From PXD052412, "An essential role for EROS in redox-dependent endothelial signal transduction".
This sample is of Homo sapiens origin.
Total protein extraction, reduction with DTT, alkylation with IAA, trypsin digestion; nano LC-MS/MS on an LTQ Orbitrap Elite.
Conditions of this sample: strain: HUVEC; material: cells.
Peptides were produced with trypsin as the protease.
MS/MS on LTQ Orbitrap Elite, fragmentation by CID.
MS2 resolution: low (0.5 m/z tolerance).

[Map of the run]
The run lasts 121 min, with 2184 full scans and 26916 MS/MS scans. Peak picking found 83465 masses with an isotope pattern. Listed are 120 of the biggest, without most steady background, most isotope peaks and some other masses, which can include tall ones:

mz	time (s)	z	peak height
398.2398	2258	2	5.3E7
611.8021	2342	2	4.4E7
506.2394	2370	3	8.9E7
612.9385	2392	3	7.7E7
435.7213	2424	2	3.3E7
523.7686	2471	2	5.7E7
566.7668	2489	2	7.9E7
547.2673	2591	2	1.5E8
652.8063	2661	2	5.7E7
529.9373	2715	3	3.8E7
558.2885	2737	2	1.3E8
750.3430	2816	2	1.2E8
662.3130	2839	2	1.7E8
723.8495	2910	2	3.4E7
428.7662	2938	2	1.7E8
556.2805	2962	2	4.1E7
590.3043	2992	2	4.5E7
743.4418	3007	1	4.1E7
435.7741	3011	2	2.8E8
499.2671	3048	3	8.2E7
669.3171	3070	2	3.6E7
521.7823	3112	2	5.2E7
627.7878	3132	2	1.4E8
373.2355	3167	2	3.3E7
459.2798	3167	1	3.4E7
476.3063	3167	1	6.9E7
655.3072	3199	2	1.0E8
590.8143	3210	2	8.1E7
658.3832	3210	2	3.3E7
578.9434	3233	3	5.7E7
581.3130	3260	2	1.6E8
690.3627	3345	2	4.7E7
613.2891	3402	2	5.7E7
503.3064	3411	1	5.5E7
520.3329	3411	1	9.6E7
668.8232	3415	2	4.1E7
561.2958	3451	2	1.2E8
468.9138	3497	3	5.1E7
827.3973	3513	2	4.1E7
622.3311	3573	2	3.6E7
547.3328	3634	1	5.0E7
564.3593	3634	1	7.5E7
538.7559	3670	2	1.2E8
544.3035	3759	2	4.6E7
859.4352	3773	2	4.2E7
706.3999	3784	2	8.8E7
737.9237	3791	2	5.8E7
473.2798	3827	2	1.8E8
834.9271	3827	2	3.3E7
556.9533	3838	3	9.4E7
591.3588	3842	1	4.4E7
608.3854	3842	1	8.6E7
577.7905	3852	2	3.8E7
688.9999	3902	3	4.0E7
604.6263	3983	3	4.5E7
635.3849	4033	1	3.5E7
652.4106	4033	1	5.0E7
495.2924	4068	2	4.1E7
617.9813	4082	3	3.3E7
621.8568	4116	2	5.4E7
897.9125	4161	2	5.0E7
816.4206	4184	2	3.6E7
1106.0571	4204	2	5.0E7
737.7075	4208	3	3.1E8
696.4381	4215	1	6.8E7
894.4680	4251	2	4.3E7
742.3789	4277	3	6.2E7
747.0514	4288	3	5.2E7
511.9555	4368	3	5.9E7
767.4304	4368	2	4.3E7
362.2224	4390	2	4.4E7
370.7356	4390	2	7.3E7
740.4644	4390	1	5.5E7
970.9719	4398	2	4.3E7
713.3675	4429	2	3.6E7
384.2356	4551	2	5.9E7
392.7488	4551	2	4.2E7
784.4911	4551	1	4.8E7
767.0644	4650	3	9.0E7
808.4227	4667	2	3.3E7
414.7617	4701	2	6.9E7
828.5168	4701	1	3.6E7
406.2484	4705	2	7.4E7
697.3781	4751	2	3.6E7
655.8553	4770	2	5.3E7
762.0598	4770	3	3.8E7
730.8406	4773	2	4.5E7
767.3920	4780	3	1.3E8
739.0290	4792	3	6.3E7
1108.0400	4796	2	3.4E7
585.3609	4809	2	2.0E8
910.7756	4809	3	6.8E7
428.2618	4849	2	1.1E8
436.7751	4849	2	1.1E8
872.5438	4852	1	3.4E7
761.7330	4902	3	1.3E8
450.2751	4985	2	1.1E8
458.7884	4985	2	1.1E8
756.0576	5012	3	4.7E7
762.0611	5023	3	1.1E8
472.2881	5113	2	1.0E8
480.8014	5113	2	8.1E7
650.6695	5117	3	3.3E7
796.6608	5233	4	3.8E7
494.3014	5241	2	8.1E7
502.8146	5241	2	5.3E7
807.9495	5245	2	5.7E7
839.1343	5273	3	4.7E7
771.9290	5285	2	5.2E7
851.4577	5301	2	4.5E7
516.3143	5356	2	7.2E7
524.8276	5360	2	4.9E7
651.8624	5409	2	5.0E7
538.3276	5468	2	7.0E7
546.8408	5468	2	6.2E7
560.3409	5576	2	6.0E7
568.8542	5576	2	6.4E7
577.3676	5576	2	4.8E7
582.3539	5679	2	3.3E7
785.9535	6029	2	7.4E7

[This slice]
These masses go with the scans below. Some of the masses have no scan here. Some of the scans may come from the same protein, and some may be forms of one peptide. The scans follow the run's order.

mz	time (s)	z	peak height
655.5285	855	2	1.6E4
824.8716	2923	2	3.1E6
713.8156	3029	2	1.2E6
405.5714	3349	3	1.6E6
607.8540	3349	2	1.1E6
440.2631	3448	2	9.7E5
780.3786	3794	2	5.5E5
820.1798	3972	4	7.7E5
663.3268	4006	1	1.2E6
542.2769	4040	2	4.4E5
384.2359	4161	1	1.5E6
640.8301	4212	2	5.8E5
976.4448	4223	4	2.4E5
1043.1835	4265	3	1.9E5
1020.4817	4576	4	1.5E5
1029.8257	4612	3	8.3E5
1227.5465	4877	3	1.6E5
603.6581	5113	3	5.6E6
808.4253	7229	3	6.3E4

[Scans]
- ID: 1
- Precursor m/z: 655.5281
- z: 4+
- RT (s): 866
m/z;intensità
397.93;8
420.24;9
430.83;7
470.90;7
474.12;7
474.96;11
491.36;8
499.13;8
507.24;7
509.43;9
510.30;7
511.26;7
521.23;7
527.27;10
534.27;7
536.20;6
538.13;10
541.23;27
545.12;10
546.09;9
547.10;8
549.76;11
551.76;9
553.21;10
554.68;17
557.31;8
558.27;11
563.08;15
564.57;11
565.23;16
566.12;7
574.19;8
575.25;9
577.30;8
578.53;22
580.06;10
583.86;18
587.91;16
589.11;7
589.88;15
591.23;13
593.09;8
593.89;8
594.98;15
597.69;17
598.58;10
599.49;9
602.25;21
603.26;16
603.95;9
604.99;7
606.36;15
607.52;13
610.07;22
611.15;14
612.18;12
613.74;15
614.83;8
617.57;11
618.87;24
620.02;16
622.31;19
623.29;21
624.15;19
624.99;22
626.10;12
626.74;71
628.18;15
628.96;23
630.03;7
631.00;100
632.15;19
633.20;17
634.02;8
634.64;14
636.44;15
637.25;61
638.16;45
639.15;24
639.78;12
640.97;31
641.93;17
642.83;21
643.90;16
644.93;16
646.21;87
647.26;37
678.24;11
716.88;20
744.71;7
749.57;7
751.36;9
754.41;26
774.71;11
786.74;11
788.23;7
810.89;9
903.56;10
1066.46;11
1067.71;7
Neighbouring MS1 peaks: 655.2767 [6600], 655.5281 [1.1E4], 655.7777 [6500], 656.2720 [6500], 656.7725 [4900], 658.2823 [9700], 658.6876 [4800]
Leading candidate: no confident match

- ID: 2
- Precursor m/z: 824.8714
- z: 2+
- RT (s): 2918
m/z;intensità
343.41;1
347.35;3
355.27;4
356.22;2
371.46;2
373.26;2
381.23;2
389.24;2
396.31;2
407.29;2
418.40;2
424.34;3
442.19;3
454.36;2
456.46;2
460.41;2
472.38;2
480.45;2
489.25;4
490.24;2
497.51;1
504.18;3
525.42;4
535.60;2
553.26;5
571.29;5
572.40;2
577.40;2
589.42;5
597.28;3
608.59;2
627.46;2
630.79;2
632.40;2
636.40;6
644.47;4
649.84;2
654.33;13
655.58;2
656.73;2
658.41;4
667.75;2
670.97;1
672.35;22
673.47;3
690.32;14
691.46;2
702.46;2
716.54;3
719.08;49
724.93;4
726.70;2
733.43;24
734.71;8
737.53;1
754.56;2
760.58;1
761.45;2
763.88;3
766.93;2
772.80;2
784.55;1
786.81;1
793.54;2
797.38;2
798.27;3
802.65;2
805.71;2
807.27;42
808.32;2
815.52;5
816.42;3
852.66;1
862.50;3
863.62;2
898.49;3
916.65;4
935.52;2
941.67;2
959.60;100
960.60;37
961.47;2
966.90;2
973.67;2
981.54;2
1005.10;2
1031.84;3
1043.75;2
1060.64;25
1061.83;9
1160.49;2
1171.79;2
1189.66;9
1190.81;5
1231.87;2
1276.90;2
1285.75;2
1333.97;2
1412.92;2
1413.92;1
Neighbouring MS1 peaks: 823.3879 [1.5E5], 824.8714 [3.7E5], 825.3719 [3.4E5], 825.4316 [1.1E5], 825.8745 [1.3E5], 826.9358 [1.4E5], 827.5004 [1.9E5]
Leading candidate: EADGSETPEPFAAEAK (99%)
Annotated peaks: {"347.35": "y3", "355.27": "b4-H2O", "418.40": "y4", "442.19": "b5-H2O", "480.45": "y9^2+", "489.25": "y5", "571.29": "b6-H2O", "572.40": "b6-H2O 13C", "589.42": "b6", "636.40": "y6", "672.35": "b7-H2O", "673.47": "b7-H2O 13C", "690.32": "b7", "691.46": "b7 13C", "724.93": "y14^2+", "733.43": "y7", "862.50": "y8", "898.49": "b9-H2O", "959.60": "y9", "960.60": "y9 13C", "1060.64": "y10", "1061.83": "y10 13C", "1189.66": "y11", "1190.81": "y11 13C"}

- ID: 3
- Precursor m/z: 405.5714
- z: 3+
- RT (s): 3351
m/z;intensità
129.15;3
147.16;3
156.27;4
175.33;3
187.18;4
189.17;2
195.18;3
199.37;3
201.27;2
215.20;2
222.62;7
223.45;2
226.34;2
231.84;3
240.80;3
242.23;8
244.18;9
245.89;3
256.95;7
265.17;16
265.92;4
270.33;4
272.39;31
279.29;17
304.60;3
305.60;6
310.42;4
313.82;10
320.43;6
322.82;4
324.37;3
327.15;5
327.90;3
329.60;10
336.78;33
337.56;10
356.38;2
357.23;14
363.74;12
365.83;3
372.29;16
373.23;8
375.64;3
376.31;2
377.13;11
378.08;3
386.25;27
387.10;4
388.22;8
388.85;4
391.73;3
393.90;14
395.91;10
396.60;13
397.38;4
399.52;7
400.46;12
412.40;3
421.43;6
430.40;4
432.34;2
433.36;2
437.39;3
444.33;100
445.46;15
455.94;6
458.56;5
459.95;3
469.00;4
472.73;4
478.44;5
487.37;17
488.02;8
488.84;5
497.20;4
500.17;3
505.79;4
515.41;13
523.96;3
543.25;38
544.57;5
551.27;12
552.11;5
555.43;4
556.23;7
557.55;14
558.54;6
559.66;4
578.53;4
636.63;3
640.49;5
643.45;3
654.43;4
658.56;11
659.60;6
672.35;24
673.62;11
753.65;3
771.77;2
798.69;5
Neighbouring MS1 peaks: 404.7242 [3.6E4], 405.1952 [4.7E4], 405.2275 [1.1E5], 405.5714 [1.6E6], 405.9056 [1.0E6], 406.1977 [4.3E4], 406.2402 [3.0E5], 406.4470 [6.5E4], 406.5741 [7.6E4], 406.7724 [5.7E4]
Leading candidate: NELAETLALLK (98%)
Annotated peaks: {"147.16": "y1", "244.18": "b2", "279.29": "y5^2+ or b5^2+", "357.23": "b3", "386.25": "b7^2+", "444.33": "y4", "445.46": "y4 13C", "551.27": "y10^2+", "557.55": "y5", "558.54": "y5 13C", "658.56": "y6 or b6"}

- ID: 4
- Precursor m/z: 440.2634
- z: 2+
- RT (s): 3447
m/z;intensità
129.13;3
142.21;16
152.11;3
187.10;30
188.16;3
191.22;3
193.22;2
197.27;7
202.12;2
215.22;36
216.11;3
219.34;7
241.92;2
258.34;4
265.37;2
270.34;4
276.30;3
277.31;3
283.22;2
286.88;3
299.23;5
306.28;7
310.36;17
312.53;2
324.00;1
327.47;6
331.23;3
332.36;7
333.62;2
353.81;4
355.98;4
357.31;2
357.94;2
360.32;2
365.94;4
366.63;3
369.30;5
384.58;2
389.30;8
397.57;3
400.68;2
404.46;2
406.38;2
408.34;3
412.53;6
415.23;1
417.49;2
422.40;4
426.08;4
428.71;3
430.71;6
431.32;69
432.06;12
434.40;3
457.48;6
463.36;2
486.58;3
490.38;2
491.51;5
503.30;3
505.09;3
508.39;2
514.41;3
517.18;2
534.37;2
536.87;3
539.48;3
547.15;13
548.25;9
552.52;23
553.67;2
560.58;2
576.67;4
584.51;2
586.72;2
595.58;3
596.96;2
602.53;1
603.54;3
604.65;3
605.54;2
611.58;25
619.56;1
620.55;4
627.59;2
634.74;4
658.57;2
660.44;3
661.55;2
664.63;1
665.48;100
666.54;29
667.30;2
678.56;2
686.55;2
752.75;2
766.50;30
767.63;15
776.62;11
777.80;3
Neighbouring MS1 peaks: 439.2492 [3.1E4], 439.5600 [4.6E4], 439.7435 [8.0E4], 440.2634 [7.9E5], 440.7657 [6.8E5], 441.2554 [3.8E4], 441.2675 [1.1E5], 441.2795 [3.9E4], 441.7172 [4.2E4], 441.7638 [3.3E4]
Leading candidate: ITLYLEK (95%)
Annotated peaks: {"129.13": "y1-H2O", "187.10": "a2", "197.27": "b2-H2O", "215.22": "b2", "276.30": "y2", "310.36": "b3-H2O", "389.30": "y3", "431.32": "precursor-H2O^2+", "552.52": "y4", "553.67": "y4 13C", "665.48": "y5", "666.54": "y5 13C", "766.50": "y6", "767.63": "y6 13C"}

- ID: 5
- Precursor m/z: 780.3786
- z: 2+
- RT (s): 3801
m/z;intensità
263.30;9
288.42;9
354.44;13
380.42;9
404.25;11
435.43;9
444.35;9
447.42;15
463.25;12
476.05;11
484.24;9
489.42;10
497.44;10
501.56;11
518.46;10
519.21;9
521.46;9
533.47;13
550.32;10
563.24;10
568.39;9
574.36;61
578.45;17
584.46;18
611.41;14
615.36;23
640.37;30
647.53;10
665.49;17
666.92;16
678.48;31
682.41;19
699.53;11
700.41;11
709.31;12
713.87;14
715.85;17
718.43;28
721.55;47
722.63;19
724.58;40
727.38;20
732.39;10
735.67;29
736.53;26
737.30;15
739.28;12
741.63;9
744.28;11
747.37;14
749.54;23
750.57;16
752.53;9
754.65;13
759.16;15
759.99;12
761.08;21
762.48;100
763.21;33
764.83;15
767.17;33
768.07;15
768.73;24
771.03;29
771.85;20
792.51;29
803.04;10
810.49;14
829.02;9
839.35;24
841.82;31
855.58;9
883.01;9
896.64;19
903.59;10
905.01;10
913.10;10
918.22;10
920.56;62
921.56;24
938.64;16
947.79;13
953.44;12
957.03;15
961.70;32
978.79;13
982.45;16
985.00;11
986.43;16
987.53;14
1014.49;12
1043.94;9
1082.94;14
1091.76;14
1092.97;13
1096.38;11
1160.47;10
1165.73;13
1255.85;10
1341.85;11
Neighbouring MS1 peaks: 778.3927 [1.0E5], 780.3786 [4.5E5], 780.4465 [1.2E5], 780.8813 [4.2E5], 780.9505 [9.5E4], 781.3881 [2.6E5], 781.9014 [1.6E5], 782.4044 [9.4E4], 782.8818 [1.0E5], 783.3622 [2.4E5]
Leading candidate: KFNALFAQGNYSEA (99%)
Annotated peaks: {"444.35": "b4-NH3", "574.36": "b5", "640.37": "y6", "721.55": "b6", "722.63": "b6 13C", "792.51": "b7", "839.35": "y8", "903.59": "b8-NH3", "920.56": "b8", "921.56": "b8 13C", "986.43": "y9", "1091.76": "b10", "1341.85": "b12"}

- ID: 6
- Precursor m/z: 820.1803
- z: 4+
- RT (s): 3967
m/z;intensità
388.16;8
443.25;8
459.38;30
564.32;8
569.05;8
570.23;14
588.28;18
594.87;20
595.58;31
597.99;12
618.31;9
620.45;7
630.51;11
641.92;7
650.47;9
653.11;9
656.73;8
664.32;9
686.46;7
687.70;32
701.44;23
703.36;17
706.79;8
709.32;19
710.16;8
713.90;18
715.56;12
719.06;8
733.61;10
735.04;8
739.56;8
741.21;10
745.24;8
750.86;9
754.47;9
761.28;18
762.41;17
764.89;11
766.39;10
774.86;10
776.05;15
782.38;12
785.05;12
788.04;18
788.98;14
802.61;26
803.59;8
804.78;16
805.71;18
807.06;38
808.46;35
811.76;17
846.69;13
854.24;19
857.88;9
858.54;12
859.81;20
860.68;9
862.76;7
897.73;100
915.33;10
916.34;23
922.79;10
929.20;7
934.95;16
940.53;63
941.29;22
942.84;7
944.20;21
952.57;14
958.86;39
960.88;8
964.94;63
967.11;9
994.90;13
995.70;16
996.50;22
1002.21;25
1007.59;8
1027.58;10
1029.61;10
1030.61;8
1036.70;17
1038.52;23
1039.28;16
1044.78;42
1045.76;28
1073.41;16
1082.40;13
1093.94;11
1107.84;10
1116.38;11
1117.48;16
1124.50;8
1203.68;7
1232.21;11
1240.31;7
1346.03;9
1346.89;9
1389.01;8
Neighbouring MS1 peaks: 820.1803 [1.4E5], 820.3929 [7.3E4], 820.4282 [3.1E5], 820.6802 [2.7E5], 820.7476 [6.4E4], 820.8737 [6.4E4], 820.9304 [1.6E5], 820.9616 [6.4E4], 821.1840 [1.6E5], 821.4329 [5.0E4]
Leading candidate: KKPTPIQLNPAPDGSAVN(+0.98)GTSSAETNLEALQK (80%) / KKPTPIQLN(+0.98)PAPDGSAVNGTSSAETNLEALQK (10%)
The site of the modification is ambiguous.
Annotated peaks, assuming the first: {"388.16": "y3", "459.38": "y4", "588.28": "y5", "594.87": "b11^2+", "701.44": "y6", "808.46": "b16^2+", "897.73": "b27^3+", "916.34": "y8", "940.53": "b28^3+", "944.20": "b19^2+", "1027.58": "y9-H2O", "1203.68": "y11", "1232.21": "b25^2+", "1346.03": "b27^2+"}

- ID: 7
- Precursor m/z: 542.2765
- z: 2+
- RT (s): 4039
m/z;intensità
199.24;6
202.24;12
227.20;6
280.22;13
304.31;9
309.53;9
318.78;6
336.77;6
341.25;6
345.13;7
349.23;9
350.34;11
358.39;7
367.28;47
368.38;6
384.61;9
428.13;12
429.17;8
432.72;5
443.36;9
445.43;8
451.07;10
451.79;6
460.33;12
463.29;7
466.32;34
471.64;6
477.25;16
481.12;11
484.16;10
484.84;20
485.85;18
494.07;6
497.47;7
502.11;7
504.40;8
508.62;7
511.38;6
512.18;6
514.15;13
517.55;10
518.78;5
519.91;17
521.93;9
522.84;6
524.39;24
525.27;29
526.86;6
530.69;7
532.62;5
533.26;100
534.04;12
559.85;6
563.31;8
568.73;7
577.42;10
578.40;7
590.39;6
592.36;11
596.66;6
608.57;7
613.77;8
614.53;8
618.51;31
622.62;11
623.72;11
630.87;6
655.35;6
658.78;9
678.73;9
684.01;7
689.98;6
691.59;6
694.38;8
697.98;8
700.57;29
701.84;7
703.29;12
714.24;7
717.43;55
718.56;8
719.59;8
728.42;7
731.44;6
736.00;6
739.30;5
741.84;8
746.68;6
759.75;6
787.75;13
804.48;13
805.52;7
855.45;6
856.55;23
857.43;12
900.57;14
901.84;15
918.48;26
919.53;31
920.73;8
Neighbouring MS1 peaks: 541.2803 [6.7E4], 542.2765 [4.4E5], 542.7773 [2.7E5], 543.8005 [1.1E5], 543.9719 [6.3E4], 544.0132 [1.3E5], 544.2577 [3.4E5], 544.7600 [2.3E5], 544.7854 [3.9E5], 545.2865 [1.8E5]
Leading candidate: LLYNNVSNF (99%)
Annotated peaks: {"199.24": "a2", "227.20": "b2", "280.22": "y2", "349.23": "y3-H2O", "367.28": "y3", "368.38": "y3 13C", "466.32": "y4", "504.40": "b4", "533.26": "precursor-H2O^2+", "563.31": "y5-NH3", "590.39": "a5", "618.51": "b5", "694.38": "y6", "717.43": "b6", "718.56": "b6 13C", "804.48": "b7", "805.52": "b7 13C", "857.43": "y7", "900.57": "b8-H2O", "918.48": "b8"}

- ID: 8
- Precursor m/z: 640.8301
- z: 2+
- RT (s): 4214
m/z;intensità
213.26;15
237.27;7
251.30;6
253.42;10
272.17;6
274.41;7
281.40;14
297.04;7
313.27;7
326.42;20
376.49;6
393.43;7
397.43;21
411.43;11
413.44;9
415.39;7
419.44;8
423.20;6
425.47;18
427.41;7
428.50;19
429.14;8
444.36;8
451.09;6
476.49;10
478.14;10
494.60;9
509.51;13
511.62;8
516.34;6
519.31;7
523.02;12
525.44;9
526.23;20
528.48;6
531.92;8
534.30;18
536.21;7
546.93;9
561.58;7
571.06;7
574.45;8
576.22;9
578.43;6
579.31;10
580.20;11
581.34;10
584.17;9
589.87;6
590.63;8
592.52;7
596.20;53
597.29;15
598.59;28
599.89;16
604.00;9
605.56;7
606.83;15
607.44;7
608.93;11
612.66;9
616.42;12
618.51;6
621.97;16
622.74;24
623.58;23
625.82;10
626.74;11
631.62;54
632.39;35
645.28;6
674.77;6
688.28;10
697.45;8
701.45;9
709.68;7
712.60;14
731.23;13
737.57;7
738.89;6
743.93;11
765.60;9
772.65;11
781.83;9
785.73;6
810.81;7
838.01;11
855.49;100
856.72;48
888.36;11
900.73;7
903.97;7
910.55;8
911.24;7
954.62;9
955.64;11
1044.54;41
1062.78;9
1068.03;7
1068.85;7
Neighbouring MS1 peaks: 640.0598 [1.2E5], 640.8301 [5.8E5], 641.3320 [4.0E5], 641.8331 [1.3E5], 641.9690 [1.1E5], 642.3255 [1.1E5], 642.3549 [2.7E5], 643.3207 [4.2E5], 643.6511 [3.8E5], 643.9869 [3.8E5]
Leading candidate: VLPAQATEYAFA (60%) / other (40%)
Annotated peaks: {"213.26": "b2", "237.27": "y2", "509.51": "b5", "580.20": "b6", "631.62": "precursor-H2O^2+", "701.45": "y6", "1044.54": "b10"}

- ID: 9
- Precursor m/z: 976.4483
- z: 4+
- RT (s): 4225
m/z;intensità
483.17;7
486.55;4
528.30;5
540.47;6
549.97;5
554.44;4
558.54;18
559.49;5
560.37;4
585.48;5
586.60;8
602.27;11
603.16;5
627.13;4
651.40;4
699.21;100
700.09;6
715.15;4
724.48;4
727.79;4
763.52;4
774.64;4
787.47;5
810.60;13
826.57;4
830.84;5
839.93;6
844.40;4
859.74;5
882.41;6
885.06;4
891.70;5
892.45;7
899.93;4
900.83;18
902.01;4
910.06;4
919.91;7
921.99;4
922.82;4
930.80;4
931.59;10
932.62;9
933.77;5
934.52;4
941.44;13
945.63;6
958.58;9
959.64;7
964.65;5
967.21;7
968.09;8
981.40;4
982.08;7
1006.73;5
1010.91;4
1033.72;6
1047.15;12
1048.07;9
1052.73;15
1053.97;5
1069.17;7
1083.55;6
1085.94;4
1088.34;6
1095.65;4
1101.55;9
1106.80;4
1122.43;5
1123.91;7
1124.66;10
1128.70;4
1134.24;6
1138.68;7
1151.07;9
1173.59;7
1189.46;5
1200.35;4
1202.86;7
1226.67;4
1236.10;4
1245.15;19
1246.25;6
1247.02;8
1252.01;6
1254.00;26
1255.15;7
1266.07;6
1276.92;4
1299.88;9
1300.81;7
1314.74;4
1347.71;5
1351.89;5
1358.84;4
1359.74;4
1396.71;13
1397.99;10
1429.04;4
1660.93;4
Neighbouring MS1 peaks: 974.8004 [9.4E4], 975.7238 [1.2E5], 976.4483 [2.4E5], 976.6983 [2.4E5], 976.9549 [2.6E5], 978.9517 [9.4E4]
Leading candidate: AAEAAASAYYNPGNPHNVYMPTSQ(+0.98)PPPPPYYPPEDK (45%) / AAEAAASAYYNPGNPHN(+0.98)VYMPTSQPPPPPYYPPEDK (15%) / AAEAAASAYYNPGN(+0.98)PHNVYMPTSQPPPPPYYPPEDK (5%) / AAEAAASAYYNPGNPHNVYMPTSQPPPPPYYPPEDK via the M+1 peak (5%) / other (30%)
Annotated peaks, assuming the first: {"602.27": "y10^2+", "699.21": "y12^2+", "899.93": "b18^2+", "941.44": "a10", "1047.15": "b20^2+", "1083.55": "b11", "1245.15": "b24-H2O^2+", "1254.00": "b24^2+", "1299.88": "y11", "1300.81": "y11 13C", "1396.71": "y12"}

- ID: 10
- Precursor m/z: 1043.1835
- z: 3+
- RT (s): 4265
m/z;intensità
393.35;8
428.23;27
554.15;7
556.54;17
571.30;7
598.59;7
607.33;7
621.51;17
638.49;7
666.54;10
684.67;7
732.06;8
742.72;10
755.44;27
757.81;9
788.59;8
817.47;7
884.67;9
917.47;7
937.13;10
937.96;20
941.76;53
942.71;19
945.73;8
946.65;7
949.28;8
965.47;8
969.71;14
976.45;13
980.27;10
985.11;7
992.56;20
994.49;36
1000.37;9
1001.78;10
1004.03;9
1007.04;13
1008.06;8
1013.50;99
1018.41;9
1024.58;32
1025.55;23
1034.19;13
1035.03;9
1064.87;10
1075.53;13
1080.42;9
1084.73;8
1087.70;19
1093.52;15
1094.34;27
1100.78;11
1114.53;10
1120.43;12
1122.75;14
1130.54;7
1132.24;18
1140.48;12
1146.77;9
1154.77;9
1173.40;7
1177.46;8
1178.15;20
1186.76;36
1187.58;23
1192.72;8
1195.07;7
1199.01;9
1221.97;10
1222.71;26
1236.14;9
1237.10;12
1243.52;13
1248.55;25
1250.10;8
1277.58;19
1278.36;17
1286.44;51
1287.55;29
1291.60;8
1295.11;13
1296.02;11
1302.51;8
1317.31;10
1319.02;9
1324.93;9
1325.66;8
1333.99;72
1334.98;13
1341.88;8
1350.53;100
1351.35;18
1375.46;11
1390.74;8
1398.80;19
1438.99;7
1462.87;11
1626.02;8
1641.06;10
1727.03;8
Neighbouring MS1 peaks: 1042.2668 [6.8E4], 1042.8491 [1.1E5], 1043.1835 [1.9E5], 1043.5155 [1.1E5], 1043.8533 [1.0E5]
Leading candidate: TVM(+15.99)IPGPQLKPEEEYEEAQGEAQKPQLA via the M+1 peak (45%) / TVM(+15.99)IPGPQ(+0.98)LKPEEEYEEAQGEAQKPQLA (35%) / other (20%)
A deamidated peptide is hard to tell from a heavier isotope of the unmodified one.
Annotated peaks, assuming the first: {"428.23": "y4", "556.54": "y5", "666.54": "y6-H2O", "755.44": "y7", "884.67": "y8", "941.76": "y9", "942.71": "y9 13C", "976.45": "y26^3+", "985.11": "b17-H2O^2+", "1013.50": "b27^3+", "1084.73": "b19-H2O^2+", "1087.70": "y19^2+", "1093.52": "b19^2+", "1140.48": "y11", "1186.76": "b21^2+", "1221.97": "b22^2+", "1286.44": "b23^2+", "1333.99": "y24^2+", "1350.53": "b24^2+", "1398.80": "y13 or b25^2+", "1462.87": "b26^2+"}

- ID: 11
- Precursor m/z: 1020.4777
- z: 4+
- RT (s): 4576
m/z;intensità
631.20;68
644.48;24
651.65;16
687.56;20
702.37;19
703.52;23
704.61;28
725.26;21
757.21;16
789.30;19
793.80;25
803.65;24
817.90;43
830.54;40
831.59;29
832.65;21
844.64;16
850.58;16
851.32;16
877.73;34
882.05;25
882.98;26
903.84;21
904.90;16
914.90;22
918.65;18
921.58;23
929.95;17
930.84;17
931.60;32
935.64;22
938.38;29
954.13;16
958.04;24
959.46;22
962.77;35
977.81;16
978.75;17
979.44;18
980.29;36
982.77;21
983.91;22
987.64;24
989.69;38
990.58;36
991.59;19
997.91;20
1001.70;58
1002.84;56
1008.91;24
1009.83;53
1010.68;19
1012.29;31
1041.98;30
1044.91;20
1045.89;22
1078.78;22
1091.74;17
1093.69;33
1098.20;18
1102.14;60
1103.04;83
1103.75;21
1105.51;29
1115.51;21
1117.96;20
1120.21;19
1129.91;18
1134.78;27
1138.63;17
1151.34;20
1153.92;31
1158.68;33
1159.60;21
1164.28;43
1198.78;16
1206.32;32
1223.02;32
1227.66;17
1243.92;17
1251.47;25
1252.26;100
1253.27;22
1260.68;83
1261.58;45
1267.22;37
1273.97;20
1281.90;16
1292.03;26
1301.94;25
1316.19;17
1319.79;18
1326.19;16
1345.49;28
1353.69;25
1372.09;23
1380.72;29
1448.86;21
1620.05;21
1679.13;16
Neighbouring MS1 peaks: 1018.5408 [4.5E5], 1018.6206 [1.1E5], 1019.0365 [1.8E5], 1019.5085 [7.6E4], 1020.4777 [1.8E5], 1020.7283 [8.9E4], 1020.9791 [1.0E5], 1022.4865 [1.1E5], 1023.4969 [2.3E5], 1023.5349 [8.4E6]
Leading candidate: EQDGFTGKEEVVEQGELNATEEVWIPGEGHPESPEPK via the M+1 peak (60%) / EQDGFTGKEEVVEQ(+0.98)GELNATEEVWIPGEGHPESPEPK (10%) / other (30%)
A deamidated peptide is hard to tell from a heavier isotope of the unmodified one.
Annotated peaks, assuming the first: {"687.56": "y13^2+", "877.73": "y24^3+", "882.05": "b16^2+", "1009.83": "y18^2+", "1044.91": "y19^2+", "1102.14": "y20^2+", "1158.68": "y21^2+", "1223.02": "y22^2+", "1260.68": "y12", "1261.58": "y12 13C", "1319.79": "b12"}

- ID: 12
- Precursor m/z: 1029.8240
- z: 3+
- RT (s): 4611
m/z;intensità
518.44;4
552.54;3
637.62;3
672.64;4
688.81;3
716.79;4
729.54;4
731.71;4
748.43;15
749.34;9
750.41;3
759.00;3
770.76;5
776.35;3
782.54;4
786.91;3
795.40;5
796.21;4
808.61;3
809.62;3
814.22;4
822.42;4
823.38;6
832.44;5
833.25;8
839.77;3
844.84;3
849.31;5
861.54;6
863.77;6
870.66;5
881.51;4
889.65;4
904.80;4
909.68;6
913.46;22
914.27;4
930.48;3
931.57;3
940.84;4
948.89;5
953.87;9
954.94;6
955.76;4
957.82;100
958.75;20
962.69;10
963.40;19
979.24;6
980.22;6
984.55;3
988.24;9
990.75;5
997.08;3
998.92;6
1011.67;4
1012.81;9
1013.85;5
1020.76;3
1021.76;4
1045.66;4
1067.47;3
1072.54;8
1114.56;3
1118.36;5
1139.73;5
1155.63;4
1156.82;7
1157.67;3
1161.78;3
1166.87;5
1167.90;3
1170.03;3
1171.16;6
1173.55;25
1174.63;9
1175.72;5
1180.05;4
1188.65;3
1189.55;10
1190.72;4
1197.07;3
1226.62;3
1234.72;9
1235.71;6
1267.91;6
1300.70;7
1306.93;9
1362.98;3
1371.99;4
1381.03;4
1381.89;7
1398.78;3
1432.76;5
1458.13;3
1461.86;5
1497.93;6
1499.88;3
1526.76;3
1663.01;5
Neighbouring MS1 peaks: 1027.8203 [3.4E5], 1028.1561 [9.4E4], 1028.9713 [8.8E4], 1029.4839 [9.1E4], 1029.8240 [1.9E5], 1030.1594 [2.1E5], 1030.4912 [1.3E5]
Leading candidate: NLVSWESQTQPQVQVQDEEITEDDLR via the M+1 peak (80%) / NLVSWESQTQPQVQ(+0.98)VQDEEITEDDLR (5%) / other (15%)
A deamidated peptide is hard to tell from a heavier isotope of the unmodified one.
Annotated peaks, assuming the first: {"518.44": "y4", "729.54": "b6", "748.43": "y6", "749.34": "y6 13C", "861.54": "y7", "957.82": "y16^2+", "1012.81": "y17-H2O^2+", "1045.66": "b9", "1155.63": "b10-H2O", "1173.55": "b10", "1174.63": "b10 13C", "1234.72": "y10", "1235.71": "y10 13C", "1398.78": "b12", "1461.86": "y12", "1497.93": "b13"}

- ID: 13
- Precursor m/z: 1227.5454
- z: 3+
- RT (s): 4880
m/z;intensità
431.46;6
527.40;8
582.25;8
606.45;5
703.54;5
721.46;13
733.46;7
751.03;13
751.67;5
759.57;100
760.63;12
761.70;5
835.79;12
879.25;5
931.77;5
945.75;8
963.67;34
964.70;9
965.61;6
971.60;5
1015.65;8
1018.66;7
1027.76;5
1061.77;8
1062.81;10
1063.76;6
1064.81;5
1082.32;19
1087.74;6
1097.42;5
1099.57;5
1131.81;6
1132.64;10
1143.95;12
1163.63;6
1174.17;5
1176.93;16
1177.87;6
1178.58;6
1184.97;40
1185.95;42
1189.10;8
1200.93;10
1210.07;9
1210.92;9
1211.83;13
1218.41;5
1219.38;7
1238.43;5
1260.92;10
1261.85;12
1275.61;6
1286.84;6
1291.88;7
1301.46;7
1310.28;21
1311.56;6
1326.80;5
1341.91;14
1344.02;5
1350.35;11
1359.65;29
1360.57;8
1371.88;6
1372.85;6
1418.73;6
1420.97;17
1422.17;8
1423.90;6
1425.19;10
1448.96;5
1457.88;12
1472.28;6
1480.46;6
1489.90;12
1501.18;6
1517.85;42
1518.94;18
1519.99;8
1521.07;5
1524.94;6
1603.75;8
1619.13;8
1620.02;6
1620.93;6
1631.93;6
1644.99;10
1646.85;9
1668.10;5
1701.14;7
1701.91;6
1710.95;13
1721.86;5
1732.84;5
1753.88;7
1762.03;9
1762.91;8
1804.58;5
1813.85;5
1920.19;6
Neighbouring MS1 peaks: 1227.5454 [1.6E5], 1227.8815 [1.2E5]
Leading candidate: GGYYYYHNLETQ(+0.98)EGGWDEPPNFVQNSMQLSR (30%) / GGYYYYHN(+0.98)LETQEGGWDEPPNFVQNSMQLSR (25%) / GGYYYYHNLETQEGGWDEPPN(+0.98)FVQNSMQLSR (5%) / other (40%)
The site of the modification is ambiguous.
Annotated peaks, assuming the first: {"703.54": "y6-H2O", "721.46": "y6", "759.57": "y13^2+", "835.79": "y7", "945.75": "y8-H2O", "963.67": "y8", "964.70": "y8 13C", "1018.66": "b8", "1062.81": "y9", "1063.76": "y9 13C", "1131.81": "b9", "1260.92": "b10", "1310.28": "b22^2+", "1359.65": "b23^2+", "1420.97": "y12", "1423.90": "b24^2+", "1457.88": "y25^2+", "1517.85": "y13", "1518.94": "y13 13C", "1644.99": "b28-H2O^2+", "1646.85": "y14", "1753.88": "b30^2+", "1762.03": "y15", "1762.91": "y15 13C", "1920.19": "b16"}

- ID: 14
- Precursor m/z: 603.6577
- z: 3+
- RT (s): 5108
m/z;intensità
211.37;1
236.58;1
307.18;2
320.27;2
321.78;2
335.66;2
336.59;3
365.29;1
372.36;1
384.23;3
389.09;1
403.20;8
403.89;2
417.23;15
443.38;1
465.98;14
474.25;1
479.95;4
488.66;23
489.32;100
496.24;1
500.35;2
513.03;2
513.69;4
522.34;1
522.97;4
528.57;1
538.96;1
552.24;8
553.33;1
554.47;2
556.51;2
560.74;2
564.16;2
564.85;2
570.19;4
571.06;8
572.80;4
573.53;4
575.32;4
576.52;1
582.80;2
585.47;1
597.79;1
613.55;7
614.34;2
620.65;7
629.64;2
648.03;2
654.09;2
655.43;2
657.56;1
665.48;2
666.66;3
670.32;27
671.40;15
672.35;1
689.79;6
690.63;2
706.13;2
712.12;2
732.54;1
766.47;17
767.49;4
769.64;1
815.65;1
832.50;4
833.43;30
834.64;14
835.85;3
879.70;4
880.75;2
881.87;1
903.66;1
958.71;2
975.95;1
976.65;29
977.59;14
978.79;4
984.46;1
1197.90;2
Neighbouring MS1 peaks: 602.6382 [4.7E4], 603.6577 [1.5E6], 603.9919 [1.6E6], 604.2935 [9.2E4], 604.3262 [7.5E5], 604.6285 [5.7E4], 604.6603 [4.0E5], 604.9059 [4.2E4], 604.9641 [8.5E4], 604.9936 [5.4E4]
Relative to scan 4, the neutral mass is about 929.44 Da heavier. Shared peaks include scan 4's y4, y5 and y6.
Leading candidate: HSQFIGYPITLYLEK (60%) / HSQFLGYPITLYLEK (35%)
The I/L forms fit the peaks equally well.
Annotated peaks, assuming the first: {"417.23": "b7^2+", "465.98": "b8^2+", "479.95": "y8-H2O^2+", "488.66": "y8^2+", "500.35": "b4", "552.24": "y4", "553.33": "y4 13C", "572.80": "b10^2+", "665.48": "y5", "670.32": "b6", "671.40": "b6 13C", "766.47": "y6", "833.43": "b7", "879.70": "y7", "880.75": "y7 13C", "976.65": "y8", "977.59": "y8 13C"}

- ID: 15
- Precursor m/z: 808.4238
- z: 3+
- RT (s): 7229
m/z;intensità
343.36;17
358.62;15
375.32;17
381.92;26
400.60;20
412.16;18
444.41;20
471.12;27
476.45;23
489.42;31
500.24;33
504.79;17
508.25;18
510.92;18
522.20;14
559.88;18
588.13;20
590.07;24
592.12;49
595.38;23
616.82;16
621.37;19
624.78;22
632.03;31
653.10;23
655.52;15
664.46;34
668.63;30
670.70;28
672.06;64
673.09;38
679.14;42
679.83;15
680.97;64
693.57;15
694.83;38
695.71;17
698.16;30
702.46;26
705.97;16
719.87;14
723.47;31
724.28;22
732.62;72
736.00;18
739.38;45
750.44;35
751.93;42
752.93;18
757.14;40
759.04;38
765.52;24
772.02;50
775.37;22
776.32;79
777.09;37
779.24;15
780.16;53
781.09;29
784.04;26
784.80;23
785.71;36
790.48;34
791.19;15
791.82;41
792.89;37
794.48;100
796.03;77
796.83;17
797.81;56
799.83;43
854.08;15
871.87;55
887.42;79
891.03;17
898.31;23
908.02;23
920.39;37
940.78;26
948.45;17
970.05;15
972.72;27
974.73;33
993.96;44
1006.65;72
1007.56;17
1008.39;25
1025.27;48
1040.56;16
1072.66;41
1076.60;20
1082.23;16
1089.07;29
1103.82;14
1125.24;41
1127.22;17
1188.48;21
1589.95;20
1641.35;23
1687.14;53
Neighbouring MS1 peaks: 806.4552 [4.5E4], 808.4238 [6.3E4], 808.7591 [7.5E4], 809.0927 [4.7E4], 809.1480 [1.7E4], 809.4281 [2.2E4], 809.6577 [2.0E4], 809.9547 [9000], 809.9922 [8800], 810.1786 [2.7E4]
Leading candidate: unidentified

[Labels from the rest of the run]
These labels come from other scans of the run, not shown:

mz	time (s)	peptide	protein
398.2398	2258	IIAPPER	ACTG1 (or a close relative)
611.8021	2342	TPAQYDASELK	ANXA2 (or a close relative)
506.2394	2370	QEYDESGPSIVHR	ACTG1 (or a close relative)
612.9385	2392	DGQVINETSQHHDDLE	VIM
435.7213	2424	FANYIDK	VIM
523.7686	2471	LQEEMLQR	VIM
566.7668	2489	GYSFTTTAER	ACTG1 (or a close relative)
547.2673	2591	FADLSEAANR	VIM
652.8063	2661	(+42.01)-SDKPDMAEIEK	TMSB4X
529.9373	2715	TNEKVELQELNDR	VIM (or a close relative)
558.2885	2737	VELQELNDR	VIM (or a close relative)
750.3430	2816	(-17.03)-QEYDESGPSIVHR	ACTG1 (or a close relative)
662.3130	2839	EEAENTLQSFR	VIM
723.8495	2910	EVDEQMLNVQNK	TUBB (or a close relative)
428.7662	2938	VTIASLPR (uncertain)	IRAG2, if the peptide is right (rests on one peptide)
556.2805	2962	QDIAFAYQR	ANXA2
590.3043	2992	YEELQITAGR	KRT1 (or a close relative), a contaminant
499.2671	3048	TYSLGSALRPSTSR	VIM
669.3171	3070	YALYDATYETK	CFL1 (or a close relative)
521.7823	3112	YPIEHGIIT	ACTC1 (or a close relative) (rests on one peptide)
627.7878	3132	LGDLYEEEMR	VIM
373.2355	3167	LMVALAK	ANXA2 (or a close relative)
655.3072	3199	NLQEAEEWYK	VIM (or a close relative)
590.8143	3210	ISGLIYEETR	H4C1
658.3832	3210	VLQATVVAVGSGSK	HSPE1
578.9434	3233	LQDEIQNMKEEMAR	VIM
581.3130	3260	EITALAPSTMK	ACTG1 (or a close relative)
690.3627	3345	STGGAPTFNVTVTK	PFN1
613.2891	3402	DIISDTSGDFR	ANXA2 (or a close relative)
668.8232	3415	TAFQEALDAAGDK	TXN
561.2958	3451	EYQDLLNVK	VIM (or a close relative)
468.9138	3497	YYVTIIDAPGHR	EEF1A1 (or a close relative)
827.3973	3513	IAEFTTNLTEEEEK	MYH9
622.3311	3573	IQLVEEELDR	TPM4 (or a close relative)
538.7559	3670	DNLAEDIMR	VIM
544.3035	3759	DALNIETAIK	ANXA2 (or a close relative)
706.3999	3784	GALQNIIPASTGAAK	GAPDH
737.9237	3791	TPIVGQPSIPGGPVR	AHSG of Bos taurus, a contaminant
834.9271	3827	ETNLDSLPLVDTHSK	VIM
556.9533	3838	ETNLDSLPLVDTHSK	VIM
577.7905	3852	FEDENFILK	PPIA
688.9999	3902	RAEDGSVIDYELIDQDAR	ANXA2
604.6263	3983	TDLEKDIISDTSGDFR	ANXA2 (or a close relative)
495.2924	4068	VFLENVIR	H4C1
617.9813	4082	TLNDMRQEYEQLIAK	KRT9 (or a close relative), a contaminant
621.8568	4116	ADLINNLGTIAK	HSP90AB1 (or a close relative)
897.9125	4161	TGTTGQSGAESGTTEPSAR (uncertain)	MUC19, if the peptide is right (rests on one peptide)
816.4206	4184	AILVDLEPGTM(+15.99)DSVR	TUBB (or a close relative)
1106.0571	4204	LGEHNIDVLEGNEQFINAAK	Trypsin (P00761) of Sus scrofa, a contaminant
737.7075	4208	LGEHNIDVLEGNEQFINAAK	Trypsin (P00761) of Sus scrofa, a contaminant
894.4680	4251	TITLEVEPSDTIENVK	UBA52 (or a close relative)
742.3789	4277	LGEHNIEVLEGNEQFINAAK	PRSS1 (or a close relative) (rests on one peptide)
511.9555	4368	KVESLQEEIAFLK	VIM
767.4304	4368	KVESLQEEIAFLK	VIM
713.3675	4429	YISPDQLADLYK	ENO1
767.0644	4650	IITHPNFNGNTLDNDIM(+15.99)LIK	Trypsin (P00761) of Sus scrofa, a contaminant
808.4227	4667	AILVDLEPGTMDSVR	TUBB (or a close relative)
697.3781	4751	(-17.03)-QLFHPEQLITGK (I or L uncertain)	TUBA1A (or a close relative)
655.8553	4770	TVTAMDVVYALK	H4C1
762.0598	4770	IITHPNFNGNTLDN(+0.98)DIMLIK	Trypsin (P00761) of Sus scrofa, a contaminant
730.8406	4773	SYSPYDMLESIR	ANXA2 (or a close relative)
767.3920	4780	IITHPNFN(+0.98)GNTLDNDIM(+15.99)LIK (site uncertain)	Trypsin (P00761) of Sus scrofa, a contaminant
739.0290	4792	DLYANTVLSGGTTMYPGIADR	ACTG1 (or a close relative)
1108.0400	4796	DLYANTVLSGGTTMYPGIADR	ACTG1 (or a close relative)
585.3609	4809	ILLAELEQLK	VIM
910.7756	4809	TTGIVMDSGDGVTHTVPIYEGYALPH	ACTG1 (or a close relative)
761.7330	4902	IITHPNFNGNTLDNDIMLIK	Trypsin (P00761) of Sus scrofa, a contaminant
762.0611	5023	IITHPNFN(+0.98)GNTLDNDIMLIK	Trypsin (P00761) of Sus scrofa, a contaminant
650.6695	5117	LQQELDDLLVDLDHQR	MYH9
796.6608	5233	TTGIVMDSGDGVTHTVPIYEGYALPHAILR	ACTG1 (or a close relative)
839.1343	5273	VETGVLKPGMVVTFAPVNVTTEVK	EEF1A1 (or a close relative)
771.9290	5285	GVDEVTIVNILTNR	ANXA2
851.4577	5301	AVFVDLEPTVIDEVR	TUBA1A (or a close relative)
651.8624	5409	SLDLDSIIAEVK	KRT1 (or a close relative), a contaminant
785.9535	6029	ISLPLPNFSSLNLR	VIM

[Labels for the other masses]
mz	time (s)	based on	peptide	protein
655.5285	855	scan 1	unassigned	-
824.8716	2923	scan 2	EADGSETPEPFAAEAK	SND1
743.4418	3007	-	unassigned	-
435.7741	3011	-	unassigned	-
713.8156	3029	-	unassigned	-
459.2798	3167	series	probably an ethoxylated polymer, one of a series 44.026 Da apart in neutral mass	-
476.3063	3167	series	probably an ethoxylated polymer, one of a series 44.026 Da apart in neutral mass	-
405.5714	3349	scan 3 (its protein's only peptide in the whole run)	NELAETLALLK	RSF1 (rests on one peptide)
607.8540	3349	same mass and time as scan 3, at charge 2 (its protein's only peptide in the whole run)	NELAETLALLK	RSF1 (rests on one peptide)
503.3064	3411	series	probably an ethoxylated polymer, one of a series 44.026 Da apart in neutral mass	-
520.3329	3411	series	probably an ethoxylated polymer, one of a series 44.026 Da apart in neutral mass	-
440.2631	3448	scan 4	ITLYLEK	HSP90AB1 (or a close relative)
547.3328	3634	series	probably an ethoxylated polymer, one of a series 44.026 Da apart in neutral mass	-
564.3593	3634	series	probably an ethoxylated polymer, one of a series 44.026 Da apart in neutral mass	-
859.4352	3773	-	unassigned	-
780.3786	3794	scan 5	KFNALFAQGNYSEA	CLTC
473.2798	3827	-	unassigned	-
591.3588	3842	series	probably an ethoxylated polymer, one of a series 44.026 Da apart in neutral mass	-
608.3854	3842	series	probably an ethoxylated polymer, one of a series 44.026 Da apart in neutral mass	-
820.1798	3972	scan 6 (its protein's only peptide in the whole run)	KKPTPIQLNPAPDGSAVN(+0.98)GTSSAETNLEALQK (site uncertain)	MAP2K1 (rests on one peptide)
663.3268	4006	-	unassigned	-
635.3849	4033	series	probably an ethoxylated polymer, one of a series 44.026 Da apart in neutral mass	-
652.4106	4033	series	probably an ethoxylated polymer, one of a series 44.026 Da apart in neutral mass	-
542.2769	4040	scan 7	LLYNNVSNF	CLTC
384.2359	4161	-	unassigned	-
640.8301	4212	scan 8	VLPAQATEYAFA (uncertain)	SND1, if the peptide is right
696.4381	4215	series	probably an ethoxylated polymer, one of a series 44.026 Da apart in neutral mass	-
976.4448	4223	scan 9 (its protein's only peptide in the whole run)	AAEAAASAYYNPGNPHNVYMPTSQ(+0.98)PPPPPYYPPEDK (only a guess)	WBP2, if the peptide is right (rests on one peptide)
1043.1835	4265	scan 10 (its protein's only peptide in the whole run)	TVM(+15.99)IPGPQLKPEEEYEEAQGEAQKPQLA via the M+1 peak (only a guess)	MRPL45, if the peptide is right (rests on one peptide)
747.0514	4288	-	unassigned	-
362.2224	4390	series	probably an ethoxylated polymer, one of a series 44.026 Da apart in neutral mass	-
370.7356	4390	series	probably an ethoxylated polymer, one of a series 44.026 Da apart in neutral mass	-
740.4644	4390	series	probably an ethoxylated polymer, one of a series 44.026 Da apart in neutral mass	-
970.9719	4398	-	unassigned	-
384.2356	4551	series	probably an ethoxylated polymer, one of a series 44.026 Da apart in neutral mass	-
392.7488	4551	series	probably an ethoxylated polymer, one of a series 44.026 Da apart in neutral mass	-
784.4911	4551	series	probably an ethoxylated polymer, one of a series 44.026 Da apart in neutral mass	-
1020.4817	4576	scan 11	EQDGFTGKEEVVEQGELNATEEVWIPGEGHPESPEPK via the M+1 peak (uncertain)	NES, if the peptide is right
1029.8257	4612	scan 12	NLVSWESQTQPQVQVQDEEITEDDLR via the M+1 peak (uncertain)	STX7
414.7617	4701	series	probably an ethoxylated polymer, one of a series 44.026 Da apart in neutral mass	-
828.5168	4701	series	probably an ethoxylated polymer, one of a series 44.026 Da apart in neutral mass	-
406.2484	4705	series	probably an ethoxylated polymer, one of a series 44.026 Da apart in neutral mass	-
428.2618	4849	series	probably an ethoxylated polymer, one of a series 44.026 Da apart in neutral mass	-
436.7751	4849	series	probably an ethoxylated polymer, one of a series 44.026 Da apart in neutral mass	-
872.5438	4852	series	probably an ethoxylated polymer, one of a series 44.026 Da apart in neutral mass	-
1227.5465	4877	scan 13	GGYYYYHNLETQ(+0.98)EGGWDEPPNFVQNSMQLSR (only a guess)	IQGAP1, if the peptide is right
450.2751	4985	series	probably an ethoxylated polymer, one of a series 44.026 Da apart in neutral mass	-
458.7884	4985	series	probably an ethoxylated polymer, one of a series 44.026 Da apart in neutral mass	-
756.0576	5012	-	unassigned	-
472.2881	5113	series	probably an ethoxylated polymer, one of a series 44.026 Da apart in neutral mass	-
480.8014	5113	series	probably an ethoxylated polymer, one of a series 44.026 Da apart in neutral mass	-
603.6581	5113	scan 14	HSQFIGYPITLYLEK (I or L uncertain)	HSP90AB1 (or a close relative)
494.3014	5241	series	probably an ethoxylated polymer, one of a series 44.026 Da apart in neutral mass	-
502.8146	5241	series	probably an ethoxylated polymer, one of a series 44.026 Da apart in neutral mass	-
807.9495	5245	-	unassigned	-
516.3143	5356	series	probably an ethoxylated polymer, one of a series 44.026 Da apart in neutral mass	-
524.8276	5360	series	probably an ethoxylated polymer, one of a series 44.026 Da apart in neutral mass	-
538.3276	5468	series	probably an ethoxylated polymer, one of a series 44.026 Da apart in neutral mass	-
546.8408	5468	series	probably an ethoxylated polymer, one of a series 44.026 Da apart in neutral mass	-
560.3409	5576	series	probably an ethoxylated polymer, one of a series 44.026 Da apart in neutral mass	-
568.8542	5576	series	probably an ethoxylated polymer, one of a series 44.026 Da apart in neutral mass	-
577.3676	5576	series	probably an ethoxylated polymer, one of a series 44.026 Da apart in neutral mass	-
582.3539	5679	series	probably an ethoxylated polymer, one of a series 44.026 Da apart in neutral mass	-
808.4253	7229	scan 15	unassigned	-

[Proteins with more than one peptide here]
- Scans 4 and 14: 2 peptides of Heat shock protein HSP 90-beta (HSP90AB1, P08238). These scans cover residues 205-219 of its 724 residues. Each could also come from a close relative.
- Scans 5 and 7: 2 peptides of Clathrin heavy chain 1 (CLTC, Q00610). These scans cover residues 367-380 and 1216-1224 of its 1675 residues.